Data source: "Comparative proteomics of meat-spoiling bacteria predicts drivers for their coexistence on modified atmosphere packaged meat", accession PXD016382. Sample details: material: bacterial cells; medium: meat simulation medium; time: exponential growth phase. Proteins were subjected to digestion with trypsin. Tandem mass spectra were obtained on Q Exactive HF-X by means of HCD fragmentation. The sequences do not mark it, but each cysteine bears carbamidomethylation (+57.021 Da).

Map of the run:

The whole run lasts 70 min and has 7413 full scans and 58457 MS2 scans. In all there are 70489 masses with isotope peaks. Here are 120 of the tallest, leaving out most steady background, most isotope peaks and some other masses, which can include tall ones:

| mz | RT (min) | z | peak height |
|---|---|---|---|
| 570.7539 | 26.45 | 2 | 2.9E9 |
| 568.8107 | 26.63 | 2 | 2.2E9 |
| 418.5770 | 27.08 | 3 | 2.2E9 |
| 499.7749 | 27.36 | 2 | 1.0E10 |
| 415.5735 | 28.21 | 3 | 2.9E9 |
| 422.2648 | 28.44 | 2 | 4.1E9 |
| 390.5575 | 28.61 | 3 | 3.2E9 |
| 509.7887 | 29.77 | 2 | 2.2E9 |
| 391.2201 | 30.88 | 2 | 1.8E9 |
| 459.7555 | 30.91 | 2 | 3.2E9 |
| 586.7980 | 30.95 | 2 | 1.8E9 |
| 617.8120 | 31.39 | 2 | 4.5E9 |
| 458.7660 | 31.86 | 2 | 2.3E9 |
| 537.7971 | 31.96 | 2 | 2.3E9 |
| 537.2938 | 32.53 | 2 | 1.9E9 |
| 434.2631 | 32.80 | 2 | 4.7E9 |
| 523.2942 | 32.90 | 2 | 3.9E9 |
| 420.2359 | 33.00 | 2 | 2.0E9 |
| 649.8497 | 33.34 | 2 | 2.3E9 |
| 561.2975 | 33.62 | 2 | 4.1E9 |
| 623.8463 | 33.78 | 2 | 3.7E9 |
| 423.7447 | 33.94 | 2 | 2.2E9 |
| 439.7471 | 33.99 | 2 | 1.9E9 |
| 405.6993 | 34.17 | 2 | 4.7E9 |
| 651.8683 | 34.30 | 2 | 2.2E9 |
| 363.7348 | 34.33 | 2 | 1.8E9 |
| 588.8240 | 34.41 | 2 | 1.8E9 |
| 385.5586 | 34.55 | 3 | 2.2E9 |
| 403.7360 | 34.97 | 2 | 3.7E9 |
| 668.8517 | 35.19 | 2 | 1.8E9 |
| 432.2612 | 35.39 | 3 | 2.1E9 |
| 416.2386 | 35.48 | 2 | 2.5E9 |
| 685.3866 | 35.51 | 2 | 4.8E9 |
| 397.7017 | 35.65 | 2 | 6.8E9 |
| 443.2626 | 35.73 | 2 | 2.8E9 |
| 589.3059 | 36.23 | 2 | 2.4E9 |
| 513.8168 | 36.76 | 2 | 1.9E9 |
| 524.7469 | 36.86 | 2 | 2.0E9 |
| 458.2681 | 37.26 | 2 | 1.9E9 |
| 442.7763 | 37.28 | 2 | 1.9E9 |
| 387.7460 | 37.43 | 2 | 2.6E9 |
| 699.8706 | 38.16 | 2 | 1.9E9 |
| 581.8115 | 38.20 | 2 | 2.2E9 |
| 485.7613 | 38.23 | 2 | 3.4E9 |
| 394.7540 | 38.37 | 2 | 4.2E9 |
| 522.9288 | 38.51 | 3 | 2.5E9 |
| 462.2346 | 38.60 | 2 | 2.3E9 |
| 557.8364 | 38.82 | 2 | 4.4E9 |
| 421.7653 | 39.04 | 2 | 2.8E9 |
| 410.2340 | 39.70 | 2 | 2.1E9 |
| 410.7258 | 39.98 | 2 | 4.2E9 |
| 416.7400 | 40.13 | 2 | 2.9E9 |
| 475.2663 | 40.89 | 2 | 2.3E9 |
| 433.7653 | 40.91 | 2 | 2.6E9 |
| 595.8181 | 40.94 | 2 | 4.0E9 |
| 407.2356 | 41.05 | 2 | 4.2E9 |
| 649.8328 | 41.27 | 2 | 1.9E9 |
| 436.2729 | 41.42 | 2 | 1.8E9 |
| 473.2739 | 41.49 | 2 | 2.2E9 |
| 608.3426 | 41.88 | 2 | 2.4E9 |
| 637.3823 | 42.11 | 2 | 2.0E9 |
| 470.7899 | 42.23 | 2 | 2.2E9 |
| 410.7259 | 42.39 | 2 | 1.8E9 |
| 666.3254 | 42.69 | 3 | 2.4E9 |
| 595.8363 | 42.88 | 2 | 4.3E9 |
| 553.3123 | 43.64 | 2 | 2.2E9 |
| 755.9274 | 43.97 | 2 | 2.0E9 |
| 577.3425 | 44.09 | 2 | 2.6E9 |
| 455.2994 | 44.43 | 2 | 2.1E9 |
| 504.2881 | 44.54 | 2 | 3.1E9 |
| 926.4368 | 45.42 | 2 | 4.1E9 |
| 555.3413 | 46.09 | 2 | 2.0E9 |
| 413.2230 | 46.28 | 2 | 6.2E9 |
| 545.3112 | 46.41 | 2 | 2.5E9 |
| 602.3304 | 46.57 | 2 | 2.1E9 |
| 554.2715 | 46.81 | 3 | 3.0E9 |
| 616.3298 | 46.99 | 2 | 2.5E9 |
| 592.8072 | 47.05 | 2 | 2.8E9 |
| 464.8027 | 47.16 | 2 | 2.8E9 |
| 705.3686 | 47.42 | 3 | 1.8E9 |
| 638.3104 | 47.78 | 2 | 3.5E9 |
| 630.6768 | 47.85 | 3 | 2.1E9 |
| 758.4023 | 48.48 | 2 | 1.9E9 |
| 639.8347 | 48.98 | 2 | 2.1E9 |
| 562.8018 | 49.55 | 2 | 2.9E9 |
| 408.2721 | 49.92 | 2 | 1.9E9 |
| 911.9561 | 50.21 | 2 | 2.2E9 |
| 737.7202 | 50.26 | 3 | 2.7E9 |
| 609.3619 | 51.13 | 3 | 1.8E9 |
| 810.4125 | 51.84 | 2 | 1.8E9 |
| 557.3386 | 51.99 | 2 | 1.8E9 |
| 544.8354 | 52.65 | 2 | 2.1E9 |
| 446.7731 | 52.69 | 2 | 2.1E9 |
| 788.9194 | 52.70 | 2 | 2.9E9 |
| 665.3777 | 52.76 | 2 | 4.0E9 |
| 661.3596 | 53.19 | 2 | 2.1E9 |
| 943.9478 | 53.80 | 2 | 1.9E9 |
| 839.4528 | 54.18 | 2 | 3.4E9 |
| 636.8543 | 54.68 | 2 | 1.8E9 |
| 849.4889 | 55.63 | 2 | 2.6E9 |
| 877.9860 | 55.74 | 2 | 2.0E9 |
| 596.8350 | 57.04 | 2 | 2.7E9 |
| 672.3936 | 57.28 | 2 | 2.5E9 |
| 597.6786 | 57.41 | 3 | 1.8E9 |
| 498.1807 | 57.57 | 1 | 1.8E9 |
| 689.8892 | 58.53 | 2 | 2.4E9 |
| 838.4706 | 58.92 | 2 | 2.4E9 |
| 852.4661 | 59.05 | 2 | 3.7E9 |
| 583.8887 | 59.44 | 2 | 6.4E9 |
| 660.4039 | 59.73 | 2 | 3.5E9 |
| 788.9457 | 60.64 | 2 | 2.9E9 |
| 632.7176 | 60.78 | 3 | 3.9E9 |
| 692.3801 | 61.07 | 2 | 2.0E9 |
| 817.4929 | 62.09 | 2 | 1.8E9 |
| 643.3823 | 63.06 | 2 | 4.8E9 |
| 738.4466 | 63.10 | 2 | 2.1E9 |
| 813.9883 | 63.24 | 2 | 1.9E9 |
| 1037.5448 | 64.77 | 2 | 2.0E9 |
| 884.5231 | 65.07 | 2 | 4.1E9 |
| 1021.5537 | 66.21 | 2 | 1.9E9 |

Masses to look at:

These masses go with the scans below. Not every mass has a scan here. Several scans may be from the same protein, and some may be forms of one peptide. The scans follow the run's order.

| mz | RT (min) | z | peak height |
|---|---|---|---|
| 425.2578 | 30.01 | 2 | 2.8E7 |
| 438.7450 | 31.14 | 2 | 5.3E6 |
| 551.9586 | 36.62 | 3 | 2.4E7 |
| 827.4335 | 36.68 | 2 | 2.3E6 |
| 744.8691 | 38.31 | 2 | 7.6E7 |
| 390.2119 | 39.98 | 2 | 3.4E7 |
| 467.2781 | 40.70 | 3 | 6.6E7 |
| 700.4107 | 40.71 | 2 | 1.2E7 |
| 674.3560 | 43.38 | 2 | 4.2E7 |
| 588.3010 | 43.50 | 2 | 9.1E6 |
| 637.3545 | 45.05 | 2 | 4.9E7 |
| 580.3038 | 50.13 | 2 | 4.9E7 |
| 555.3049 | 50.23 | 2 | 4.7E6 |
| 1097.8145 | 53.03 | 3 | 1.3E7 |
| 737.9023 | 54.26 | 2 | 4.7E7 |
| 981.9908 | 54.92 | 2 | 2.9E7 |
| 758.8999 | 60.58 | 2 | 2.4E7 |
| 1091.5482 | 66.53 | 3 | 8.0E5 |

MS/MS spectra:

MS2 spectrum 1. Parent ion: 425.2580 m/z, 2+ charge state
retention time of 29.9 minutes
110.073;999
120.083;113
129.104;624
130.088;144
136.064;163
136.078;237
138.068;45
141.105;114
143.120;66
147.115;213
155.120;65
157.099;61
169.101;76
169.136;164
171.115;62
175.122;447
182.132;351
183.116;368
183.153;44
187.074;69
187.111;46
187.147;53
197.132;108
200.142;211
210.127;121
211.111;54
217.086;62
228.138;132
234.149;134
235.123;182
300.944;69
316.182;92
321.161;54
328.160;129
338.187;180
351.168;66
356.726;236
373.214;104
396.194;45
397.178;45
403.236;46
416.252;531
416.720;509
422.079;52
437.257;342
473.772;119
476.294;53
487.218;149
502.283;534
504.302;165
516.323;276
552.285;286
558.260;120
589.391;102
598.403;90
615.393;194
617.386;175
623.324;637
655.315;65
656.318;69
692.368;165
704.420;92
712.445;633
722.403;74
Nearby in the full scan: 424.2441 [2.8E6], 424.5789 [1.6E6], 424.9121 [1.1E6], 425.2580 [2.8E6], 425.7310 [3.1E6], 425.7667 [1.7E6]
Interpreted peaks:
ion	m/z
y1	175.122
y3	403.236
y4	516.323
y5	615.393
y6	712.445
y6 2+	356.726
b2	235.123
b3-H2O	316.182
p-H2O 2+	416.252
imm(H)	110.073
Leading candidate: HPVLIDR, firm, 99%
Protein: Carbamoyl phosphate synthase large chain (carB, A0A1D2LXX8)

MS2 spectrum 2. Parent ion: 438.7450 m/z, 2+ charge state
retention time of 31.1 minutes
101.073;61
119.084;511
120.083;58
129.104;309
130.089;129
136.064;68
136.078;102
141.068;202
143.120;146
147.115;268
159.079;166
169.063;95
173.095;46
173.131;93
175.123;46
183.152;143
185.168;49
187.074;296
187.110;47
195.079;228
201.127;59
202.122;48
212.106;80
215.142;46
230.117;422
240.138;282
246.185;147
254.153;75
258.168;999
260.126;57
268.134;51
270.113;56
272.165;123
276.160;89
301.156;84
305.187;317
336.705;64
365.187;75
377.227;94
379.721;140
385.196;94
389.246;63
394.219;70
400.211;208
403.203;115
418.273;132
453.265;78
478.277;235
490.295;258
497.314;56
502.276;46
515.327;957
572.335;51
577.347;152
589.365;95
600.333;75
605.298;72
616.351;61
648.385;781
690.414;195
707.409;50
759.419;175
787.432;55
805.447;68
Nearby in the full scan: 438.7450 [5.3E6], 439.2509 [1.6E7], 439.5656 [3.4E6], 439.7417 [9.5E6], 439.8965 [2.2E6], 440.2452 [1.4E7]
Interpreted peaks:
ion	m/z
y1	147.115
y2	276.160
y3	389.246
y4	490.295
y5	589.365
y6	690.414
y7	805.447
b2	187.074
y1-H2O	129.104
y1-NH3	130.089
y5-NH3	572.335
y6-H2O 2+	336.705
y7-H2O	787.432
y7-H2O 2+	394.219
b2-H2O	169.063
b3-H2O	270.113
a2	159.079
a3	260.126
Leading candidate: ADTVTLEK, firm, 99%
Protein: Carbamoyl phosphate synthase large chain (carB, A0A1D2LXX8)
Likely also present: TQAVTMVK [z=2] - b2 230.117, y2 246.185, b3 301.156, y3 377.227, y4 478.277, y5 577.347, y6 648.385

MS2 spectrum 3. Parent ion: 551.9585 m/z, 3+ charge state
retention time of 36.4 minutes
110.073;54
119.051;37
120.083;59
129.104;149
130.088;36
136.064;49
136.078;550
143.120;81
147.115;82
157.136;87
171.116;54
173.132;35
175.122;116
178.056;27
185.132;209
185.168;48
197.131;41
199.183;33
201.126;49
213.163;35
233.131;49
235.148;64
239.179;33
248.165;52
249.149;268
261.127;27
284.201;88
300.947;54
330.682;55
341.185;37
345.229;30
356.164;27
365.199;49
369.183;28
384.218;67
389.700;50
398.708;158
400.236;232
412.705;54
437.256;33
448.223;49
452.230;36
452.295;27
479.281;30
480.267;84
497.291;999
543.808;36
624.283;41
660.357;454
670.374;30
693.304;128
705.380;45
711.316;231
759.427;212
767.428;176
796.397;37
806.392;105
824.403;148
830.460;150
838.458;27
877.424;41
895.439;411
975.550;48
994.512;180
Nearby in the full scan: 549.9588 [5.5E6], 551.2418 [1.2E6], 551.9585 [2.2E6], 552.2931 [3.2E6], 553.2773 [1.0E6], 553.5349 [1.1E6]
Interpreted peaks:
ion	m/z
y1	175.122
y3	400.236
y4	497.291
y4 2+	249.149
y5	660.357
y5 2+	330.682
y6	759.427
y7	830.460
b4	365.199
b5	452.230
b7	624.283
b8	711.316
b8 2+	356.164
b9	824.403
b9 2+	412.705
b10	895.439
b10 2+	448.223
b11	994.512
y4-H2O	479.281
y4-NH3	480.267
b8-H2O	693.304
b9-H2O	806.392
b10-H2O	877.424
int AV-CO	143.120
int IA-CO	157.136
int AV	171.116
int SI-CO	173.132
int IA	185.132
int SI	201.126
int YP-CO	233.131
int YP	261.127
int IAV	284.201
imm(H)	110.073
imm(Y)	136.078
Leading candidate: AGVHSGDSIAVYPPQR, firm, 99%
Protein: Carbamoyl phosphate synthase large chain (carB, A0A1D2LXX8)

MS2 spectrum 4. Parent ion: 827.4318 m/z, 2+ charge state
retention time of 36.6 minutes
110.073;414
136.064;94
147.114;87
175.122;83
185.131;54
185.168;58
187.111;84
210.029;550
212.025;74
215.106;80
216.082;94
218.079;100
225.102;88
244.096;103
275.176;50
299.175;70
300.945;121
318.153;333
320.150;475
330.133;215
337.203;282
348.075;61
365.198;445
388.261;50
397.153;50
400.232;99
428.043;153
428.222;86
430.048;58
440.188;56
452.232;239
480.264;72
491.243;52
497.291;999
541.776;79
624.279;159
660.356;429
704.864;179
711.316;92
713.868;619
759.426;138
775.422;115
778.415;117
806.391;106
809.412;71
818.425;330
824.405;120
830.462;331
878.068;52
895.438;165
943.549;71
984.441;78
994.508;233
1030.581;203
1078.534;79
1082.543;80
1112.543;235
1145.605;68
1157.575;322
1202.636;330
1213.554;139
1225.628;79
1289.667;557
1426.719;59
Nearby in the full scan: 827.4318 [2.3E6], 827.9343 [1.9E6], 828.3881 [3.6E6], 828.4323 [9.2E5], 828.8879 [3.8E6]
The same neutral mass as scan 3, in a different charge state and at about the same time. Shared peaks include that scan's b10, b11, y1, y3, y4, y5, y6 and y7.
Interpreted peaks:
ion	m/z
y1	175.122
y3	400.232
y4	497.291
y5	660.356
y6	759.426
y7	830.462
y8	943.549
y9	1030.581
y10	1145.605
y11	1202.636
y12	1289.667
y13	1426.719
y13 2+	713.868
b4	365.198
b5	452.232
b7	624.279
b8	711.316
b9	824.405
b10	895.438
b11	994.508
b12	1157.575
y4-NH3	480.264
y13-H2O 2+	704.864
b6-H2O	491.243
b9-H2O	806.391
a4	337.203
p-H2O 2+	818.425
int IA	185.131
int HS	225.102
int HSGD	397.153
imm(H)	110.073
Leading candidate: AGVHSGDSIAVYPPQR, firm, 99%
Protein: Carbamoyl phosphate synthase large chain (carB, A0A1D2LXX8)

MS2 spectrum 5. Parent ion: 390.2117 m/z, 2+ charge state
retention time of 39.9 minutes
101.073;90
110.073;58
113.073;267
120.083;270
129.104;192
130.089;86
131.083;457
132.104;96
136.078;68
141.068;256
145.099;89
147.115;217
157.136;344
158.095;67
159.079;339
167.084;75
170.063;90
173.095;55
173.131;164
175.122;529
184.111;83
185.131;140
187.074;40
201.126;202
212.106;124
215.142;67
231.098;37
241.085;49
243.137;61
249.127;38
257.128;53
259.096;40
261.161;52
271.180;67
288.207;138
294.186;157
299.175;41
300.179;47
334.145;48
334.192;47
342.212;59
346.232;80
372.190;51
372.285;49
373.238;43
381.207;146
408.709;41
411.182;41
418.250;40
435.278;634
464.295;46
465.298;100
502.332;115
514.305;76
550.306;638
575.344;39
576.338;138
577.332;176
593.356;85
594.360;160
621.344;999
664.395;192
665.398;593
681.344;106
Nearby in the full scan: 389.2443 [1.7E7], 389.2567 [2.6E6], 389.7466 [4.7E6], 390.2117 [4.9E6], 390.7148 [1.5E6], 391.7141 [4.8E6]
Interpreted peaks:
ion	m/z
y1	175.122
y2	288.207
y3	435.278
y4	550.306
y5	621.344
b2	159.079
y1-NH3	158.095
y2-NH3	271.180
y3-NH3	418.250
b2-H2O	141.068
b3-H2O	212.106
a2	131.083
p-H2O 2+	381.207
int TA-CO	145.099
int TA	173.095
int AD	187.074
int FL	261.161
int ADF	334.145
imm(F)	120.083
Leading candidate: GTADFLR, firm, 99%
Protein: Carbamoyl phosphate synthase large chain (carB, A0A1D2LXX8)

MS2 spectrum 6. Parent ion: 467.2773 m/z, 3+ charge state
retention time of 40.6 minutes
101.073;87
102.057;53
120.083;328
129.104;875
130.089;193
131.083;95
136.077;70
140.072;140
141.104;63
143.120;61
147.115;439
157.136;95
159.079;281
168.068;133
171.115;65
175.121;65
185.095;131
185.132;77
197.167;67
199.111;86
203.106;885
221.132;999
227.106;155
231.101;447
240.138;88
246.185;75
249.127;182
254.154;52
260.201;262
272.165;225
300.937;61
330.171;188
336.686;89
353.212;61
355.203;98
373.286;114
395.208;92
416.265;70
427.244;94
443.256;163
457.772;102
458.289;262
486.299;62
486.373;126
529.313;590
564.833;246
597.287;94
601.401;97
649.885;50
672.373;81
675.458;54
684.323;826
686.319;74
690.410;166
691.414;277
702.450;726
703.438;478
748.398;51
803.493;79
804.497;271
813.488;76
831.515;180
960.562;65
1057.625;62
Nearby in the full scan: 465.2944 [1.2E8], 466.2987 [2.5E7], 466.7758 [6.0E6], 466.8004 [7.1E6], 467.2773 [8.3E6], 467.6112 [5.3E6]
Interpreted peaks:
ion	m/z
y1	147.115
y2	246.185
y7	831.515
y7 2+	416.265
y8	960.562
y9	1057.625
y9 2+	529.313
y10 2+	564.833
y12 2+	649.885
b2	159.079
b3	272.165
y1-H2O	129.104
y1-NH3	130.089
b3-H2O	254.154
a2	131.083
int PEK	355.203
imm(E)	102.057
imm(F)	120.083
Leading candidate: TGLAPEKPNVFVK, firm, 99%
Protein: Carbamoyl phosphate synthase large chain (carB, A0A1D2LXX8)

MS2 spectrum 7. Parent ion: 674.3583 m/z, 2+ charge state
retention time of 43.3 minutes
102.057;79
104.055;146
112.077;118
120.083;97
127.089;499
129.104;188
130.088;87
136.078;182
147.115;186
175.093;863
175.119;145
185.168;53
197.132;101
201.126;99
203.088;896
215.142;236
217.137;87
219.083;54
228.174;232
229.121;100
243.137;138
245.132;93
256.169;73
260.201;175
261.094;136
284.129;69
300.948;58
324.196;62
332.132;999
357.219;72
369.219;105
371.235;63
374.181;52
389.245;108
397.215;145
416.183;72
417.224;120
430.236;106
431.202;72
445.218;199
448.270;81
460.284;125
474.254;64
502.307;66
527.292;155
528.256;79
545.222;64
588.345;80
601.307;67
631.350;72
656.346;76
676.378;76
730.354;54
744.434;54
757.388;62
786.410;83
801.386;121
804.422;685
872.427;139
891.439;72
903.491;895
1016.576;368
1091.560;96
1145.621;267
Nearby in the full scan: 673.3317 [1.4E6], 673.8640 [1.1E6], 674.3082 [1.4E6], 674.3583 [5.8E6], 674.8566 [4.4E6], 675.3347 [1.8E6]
Interpreted peaks:
ion	m/z
y1	147.115
y2	260.201
y3	389.245
y4	460.284
y5	588.345
y7	804.422
y8	903.491
y9	1016.576
y10	1145.621
b2	203.088
b3	332.132
b4	445.218
y1-H2O	129.104
y1-NH3	130.088
y3-H2O	371.235
y7-H2O	786.410
a2	175.093
a4	417.224
int VE-CO	201.126
int EI-CO	215.142
int VE	229.121
int EI	243.137
int ME	261.094
int MEI	374.181
int ESQA	416.183
imm(E)	102.057
imm(M)	104.055
Leading candidate: AMEIVESQAELK, firm, 99%
Protein: Carbamoyl phosphate synthase large chain (carB, A0A1D2LXX8)

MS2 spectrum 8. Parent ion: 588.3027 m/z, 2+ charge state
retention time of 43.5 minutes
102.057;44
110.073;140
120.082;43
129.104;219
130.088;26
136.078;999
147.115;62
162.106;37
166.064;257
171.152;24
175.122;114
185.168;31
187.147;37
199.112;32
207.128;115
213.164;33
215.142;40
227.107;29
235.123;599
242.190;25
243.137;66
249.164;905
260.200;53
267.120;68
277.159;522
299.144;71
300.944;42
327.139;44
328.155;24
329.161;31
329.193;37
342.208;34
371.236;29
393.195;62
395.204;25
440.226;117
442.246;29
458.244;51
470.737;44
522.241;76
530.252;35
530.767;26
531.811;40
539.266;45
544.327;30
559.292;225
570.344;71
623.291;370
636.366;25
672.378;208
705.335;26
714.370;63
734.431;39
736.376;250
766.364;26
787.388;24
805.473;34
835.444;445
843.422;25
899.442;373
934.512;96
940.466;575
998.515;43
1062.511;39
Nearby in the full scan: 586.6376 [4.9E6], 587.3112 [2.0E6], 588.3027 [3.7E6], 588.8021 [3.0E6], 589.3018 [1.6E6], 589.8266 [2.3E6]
Interpreted peaks:
ion	m/z
y1	175.122
y3	393.195
y4	522.241
y5	623.291
y6	736.376
y7	899.442
y8	1062.511
b2	277.159
b3	440.226
y4-CH4SO	458.244
y5-CH4SO	559.292
y6-CH4SO	672.378
y7-CH4SO	835.444
y8-CH4SO	998.515
a2	249.164
int LT-CO	187.147
int LT	215.142
int YY-CO	299.144
int YY	327.139
imm(E)	102.057
imm(Y)	136.078
Leading candidate: LYYLTEAM[Oxidation]R, firm, 99%
Protein: Carbamoyl phosphate synthase large chain (carB, A0A1D2LXX8)

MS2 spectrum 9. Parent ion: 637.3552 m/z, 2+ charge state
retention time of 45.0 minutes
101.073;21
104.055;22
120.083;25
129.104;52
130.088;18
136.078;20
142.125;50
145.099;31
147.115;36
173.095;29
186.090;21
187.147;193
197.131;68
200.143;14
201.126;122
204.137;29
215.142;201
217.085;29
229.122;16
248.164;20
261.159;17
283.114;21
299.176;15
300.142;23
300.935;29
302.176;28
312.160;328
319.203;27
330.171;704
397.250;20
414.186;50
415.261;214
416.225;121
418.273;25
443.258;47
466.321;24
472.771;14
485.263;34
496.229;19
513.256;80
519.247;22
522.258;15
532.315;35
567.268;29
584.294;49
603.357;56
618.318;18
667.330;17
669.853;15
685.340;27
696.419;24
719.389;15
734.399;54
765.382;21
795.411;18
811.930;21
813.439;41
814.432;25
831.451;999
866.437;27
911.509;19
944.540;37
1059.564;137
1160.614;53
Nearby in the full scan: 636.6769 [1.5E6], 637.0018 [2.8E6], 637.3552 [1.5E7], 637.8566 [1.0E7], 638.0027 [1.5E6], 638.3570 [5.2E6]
Interpreted peaks:
ion	m/z
y1	147.115
y2	248.164
y3	319.203
y4	418.273
y5	532.315
y6	603.357
y7	734.399
y8	831.451
y8 2+	416.225
y9	944.540
y9 2+	472.771
y10	1059.564
y11	1160.614
b2	215.142
b3	330.171
b4	443.258
y1-H2O	129.104
y1-NH3	130.088
y8-H2O	813.439
y8-NH3	814.432
b2-H2O	197.131
b3-H2O	312.160
a2	187.147
a4	415.261
int AT-CO	145.099
int AT	173.095
int AN	186.090
int DI-CO	201.126
int TD	217.085
int DI	229.122
int PMA	300.142
int PMAN	414.186
int PMANV	513.256
int PMANVA	584.294
imm(M)	104.055
Leading candidate: ITDIPMANVATK, firm, 99%
Protein: Carbamoyl phosphate synthase large chain (carB, A0A1D2LXX8)
Likely also present: RPVITEQSMTFVEENK [z=3] - y2 261.159, b4 466.321, y4 519.247, y5 618.318, b6 696.419, y7 866.437, b8 911.509

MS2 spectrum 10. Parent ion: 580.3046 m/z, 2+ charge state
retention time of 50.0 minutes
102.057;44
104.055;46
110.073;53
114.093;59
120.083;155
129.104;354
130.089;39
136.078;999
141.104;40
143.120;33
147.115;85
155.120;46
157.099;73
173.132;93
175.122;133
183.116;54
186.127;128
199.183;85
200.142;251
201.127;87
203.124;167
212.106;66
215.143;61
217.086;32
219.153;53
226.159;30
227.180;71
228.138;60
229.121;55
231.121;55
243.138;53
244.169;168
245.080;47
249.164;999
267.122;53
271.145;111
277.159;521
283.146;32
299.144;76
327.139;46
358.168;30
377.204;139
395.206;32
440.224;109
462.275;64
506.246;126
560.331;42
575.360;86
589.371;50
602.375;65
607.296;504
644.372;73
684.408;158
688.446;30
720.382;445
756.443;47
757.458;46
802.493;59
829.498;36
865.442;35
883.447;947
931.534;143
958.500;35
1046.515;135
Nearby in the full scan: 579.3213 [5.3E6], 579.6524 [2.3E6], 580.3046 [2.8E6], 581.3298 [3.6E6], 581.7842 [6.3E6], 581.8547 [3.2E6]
Relative to scan 8, this peptide measures about 16.00 Da lighter. Shared peaks include scan 8's b2, b3 and y1. Moved by the same mass: that scan's y3 to 377.204, y4 to 506.246, y5 to 607.296, y6 to 720.382, y7 to 883.447.
Interpreted peaks:
ion	m/z
y1	175.122
y3	377.204
y4	506.246
y5	607.296
y6	720.382
y7	883.447
y8	1046.515
b2	277.159
b3	440.224
y7-H2O	865.442
a2	249.164
int LT	215.143
int YY-CO	299.144
int YY	327.139
imm(E)	102.057
imm(M)	104.055
imm(Y)	136.078
Leading candidate: LYYLTEAMR, firm, 99%
Protein: Carbamoyl phosphate synthase large chain (carB, A0A1D2LXX8)

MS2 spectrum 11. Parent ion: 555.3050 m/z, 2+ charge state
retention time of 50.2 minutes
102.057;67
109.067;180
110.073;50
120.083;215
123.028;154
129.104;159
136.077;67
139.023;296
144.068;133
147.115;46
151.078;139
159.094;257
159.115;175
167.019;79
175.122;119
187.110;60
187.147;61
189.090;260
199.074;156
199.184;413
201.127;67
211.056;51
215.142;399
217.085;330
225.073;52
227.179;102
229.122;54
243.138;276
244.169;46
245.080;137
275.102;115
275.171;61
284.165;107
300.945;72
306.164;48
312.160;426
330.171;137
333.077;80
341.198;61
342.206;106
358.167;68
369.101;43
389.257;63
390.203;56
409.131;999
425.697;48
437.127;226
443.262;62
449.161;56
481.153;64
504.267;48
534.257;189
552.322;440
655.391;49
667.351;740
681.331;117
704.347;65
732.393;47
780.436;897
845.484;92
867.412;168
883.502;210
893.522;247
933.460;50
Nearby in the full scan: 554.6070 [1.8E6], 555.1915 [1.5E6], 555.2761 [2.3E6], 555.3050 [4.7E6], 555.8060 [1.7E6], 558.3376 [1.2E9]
Interpreted peaks:
ion	m/z
y1	175.122
y3	389.257
y4	552.322
y5	667.351
y6	780.436
y7	893.522
b2	217.085
b3	330.171
b2-H2O	199.074
b3-H2O	312.160
a2	189.090
int IID	342.206
imm(Y)	136.077
Leading candidate: DTIIDYTIR, firm, 99%
Protein: Carbamoyl phosphate synthase large chain (carB, A0A1D2LXX8)
Likely also present: IEDELEDLAEYHGK [z=3] - y1 147.115, b2 243.138, y3 341.198, b3 358.167, y4 504.267, y6 704.347

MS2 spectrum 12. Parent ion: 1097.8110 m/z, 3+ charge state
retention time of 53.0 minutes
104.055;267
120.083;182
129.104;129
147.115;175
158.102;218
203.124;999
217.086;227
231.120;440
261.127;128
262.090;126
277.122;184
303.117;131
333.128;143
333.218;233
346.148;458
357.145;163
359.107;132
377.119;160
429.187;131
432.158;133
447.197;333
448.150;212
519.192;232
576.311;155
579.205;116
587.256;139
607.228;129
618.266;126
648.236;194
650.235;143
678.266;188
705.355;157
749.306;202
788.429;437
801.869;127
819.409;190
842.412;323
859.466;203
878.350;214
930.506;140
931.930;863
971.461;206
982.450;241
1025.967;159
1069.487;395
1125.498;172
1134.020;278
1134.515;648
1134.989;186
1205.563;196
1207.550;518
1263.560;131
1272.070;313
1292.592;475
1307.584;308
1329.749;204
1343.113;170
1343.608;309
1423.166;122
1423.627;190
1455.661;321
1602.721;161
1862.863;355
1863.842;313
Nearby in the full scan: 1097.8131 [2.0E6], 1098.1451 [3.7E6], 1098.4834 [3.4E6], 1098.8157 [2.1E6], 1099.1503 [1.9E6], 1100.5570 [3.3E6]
Interpreted peaks:
ion	m/z
y1	147.115
y3	333.218
y5	576.311
y6	705.355
y7	842.412
y8	971.461
y9	1134.515
y10	1205.563
y11	1292.592
y12	1455.661
y13	1602.721
y13 2+	801.869
y15	1862.863
y15 2+	931.930
y16 2+	982.450
y17 2+	1025.967
y18 2+	1069.487
y19 2+	1134.020
y20 2+	1207.550
y21 2+	1272.070
y22 2+	1307.584
y23 2+	1343.113
b2	231.120
b3	346.148
b4	447.197
b5	607.228
b6	678.266
b7	749.306
b8	878.350
y1-H2O	129.104
y19-NH3 2+	1125.498
y21-NH3 2+	1263.560
b4-H2O	429.187
a2	203.124
int DT	217.086
int PY	261.127
int TC	262.090
int EF	277.122
int CAA	303.117
int TCA	333.128
int DTC-H2O	359.107
int DTC	377.119
int CAAE	432.158
imm(M)	104.055
imm(F)	120.083
y23 2+ isotope	1343.608
Leading candidate: MVDTCAAEFESSTPYFYSAYEHENESVK, firm, 99%
Protein: Carbamoyl phosphate synthase large chain (carB, A0A1D2LXX8)

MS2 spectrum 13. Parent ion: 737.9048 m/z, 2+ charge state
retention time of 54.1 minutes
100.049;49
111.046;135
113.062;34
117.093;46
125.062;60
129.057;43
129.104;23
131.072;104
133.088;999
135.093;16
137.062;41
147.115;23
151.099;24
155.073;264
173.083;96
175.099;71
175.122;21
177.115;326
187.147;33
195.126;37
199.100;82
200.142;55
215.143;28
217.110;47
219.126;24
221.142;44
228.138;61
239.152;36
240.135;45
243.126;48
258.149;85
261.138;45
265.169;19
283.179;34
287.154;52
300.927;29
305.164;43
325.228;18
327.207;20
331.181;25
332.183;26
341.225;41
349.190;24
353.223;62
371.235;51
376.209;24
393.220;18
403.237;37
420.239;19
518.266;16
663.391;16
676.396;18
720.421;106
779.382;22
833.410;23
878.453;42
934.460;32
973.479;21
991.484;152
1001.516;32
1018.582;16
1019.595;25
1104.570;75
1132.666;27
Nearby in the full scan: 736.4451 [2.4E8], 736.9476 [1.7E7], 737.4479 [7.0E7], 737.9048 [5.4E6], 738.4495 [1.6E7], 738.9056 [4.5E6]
Interpreted peaks:
ion	m/z
y1	175.122
y3	403.237
y4	518.266
y7	833.410
y8	934.460
y9	991.484
y10	1104.570
b3	258.149
b4	371.235
y9-H2O	973.479
b3-H2O	240.135
b4-H2O	353.223
a2	129.104
Leading candidate: GVTIIGTSLDDIDR, good, 90%
Protein: Carbamoyl phosphate synthase large chain (carB, A0A1D2LXX8)

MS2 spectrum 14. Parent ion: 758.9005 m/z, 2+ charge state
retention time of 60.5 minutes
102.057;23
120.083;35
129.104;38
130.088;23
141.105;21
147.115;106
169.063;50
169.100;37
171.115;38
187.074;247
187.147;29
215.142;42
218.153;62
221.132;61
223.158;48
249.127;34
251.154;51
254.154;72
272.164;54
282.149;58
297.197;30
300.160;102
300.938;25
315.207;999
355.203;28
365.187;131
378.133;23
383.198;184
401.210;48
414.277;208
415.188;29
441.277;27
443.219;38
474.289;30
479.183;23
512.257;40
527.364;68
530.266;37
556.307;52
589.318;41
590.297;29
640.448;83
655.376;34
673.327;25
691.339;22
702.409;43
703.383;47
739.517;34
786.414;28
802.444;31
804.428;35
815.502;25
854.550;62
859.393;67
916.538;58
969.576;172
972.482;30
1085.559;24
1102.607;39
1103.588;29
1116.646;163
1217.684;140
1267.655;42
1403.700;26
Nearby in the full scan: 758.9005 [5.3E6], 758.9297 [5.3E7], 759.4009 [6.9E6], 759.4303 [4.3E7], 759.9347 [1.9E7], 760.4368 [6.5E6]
Interpreted peaks:
ion	m/z
y3	474.289
y4	589.318
y5	702.409
y7	916.538
y9	1102.607
y12	1403.700
b2	171.115
b3	300.160
b4	415.188
b3-H2O	282.149
a3	272.164
imm(E)	102.057
Leading candidate: IGEDGETLIDWIR, good, 90%
Protein: Carbamoyl phosphate synthase large chain (carB, A0A1D2LXX8)
Likely also present: EGLTFDDVLLVPAK [z=2] - y1 147.115, b2 187.074, y2 218.153, y3 315.207, b4 401.210, y4 414.277, y5 527.364, y6 640.448, y7 739.517, y8 854.550, y9 969.576, y10 1116.646

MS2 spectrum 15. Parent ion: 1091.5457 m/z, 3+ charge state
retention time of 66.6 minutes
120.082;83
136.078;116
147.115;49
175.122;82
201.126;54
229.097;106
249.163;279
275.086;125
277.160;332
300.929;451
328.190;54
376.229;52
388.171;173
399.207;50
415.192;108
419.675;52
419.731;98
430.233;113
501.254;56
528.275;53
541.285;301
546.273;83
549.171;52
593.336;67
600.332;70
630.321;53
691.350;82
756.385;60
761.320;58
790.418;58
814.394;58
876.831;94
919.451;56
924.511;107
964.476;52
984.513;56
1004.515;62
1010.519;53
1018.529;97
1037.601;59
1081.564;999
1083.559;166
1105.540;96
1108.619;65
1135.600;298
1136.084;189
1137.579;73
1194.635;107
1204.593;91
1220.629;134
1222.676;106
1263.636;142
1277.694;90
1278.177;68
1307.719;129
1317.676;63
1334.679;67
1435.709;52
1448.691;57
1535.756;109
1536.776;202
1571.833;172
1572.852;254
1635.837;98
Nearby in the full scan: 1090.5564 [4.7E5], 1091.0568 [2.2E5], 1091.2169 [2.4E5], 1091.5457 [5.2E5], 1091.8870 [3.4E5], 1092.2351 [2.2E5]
Interpreted peaks:
ion	m/z
y1	175.122
y6	814.394
y8	984.513
y9	1081.564
y9 2+	541.285
y10	1194.635
y11	1307.719
y26 2+	1448.691
b2	277.160
b3	376.229
b6	691.350
b7	790.418
b8	919.451
b9	1018.529
b11	1204.593
b12	1317.676
a2	249.163
int VEV	328.190
int VGEE	415.192
imm(Y)	136.078
Leading candidate: YLVGEEVEVDAICDGTDVLIPGIMEHIER picked at isotope +1, good, 90%
Protein: Carbamoyl phosphate synthase large chain (carB, A0A1D2LXX8)

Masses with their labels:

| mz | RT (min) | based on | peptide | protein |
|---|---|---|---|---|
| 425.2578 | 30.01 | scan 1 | HPVLIDR | carB |
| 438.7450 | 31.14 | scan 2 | ADTVTLEK | carB |
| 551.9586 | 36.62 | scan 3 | AGVHSGDSIAVYPPQR | carB |
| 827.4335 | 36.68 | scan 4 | AGVHSGDSIAVYPPQR | carB |
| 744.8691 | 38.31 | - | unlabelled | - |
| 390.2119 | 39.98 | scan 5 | GTADFLR | carB |
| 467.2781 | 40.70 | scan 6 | TGLAPEKPNVFVK | carB |
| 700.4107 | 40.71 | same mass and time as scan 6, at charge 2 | TGLAPEKPNVFVK | carB |
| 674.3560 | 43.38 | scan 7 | AMEIVESQAELK | carB |
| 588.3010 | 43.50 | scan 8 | LYYLTEAM[Oxidation]R | carB |
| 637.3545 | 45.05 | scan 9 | ITDIPMANVATK | carB |
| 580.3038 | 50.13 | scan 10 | LYYLTEAMR | carB |
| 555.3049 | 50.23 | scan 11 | DTIIDYTIR | carB |
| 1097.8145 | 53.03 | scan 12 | MVDTCAAEFESSTPYFYSAYEHENESVK | carB |
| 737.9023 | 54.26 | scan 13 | GVTIIGTSLDDIDR | carB |
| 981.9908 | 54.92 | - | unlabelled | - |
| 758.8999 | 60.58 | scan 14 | IGEDGETLIDWIR | carB |
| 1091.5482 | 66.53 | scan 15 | YLVGEEVEVDAICDGTDVLIPGIMEHIER picked at isotope +1 | carB |

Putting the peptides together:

- Scans 1, 2, 3, 4, 5, 6, 7, 8, 9, 10, 11, 12, 13, 14 and 15: 13 peptides of Carbamoyl phosphate synthase large chain (carB, A0A1D2LXX8). These scans cover residues 415-422, 432-440, 521-548, 650-663, 716-727, 740-791, 798-806, 847-858, 872-884, 969-975 and 987-999 of its 1058 residues.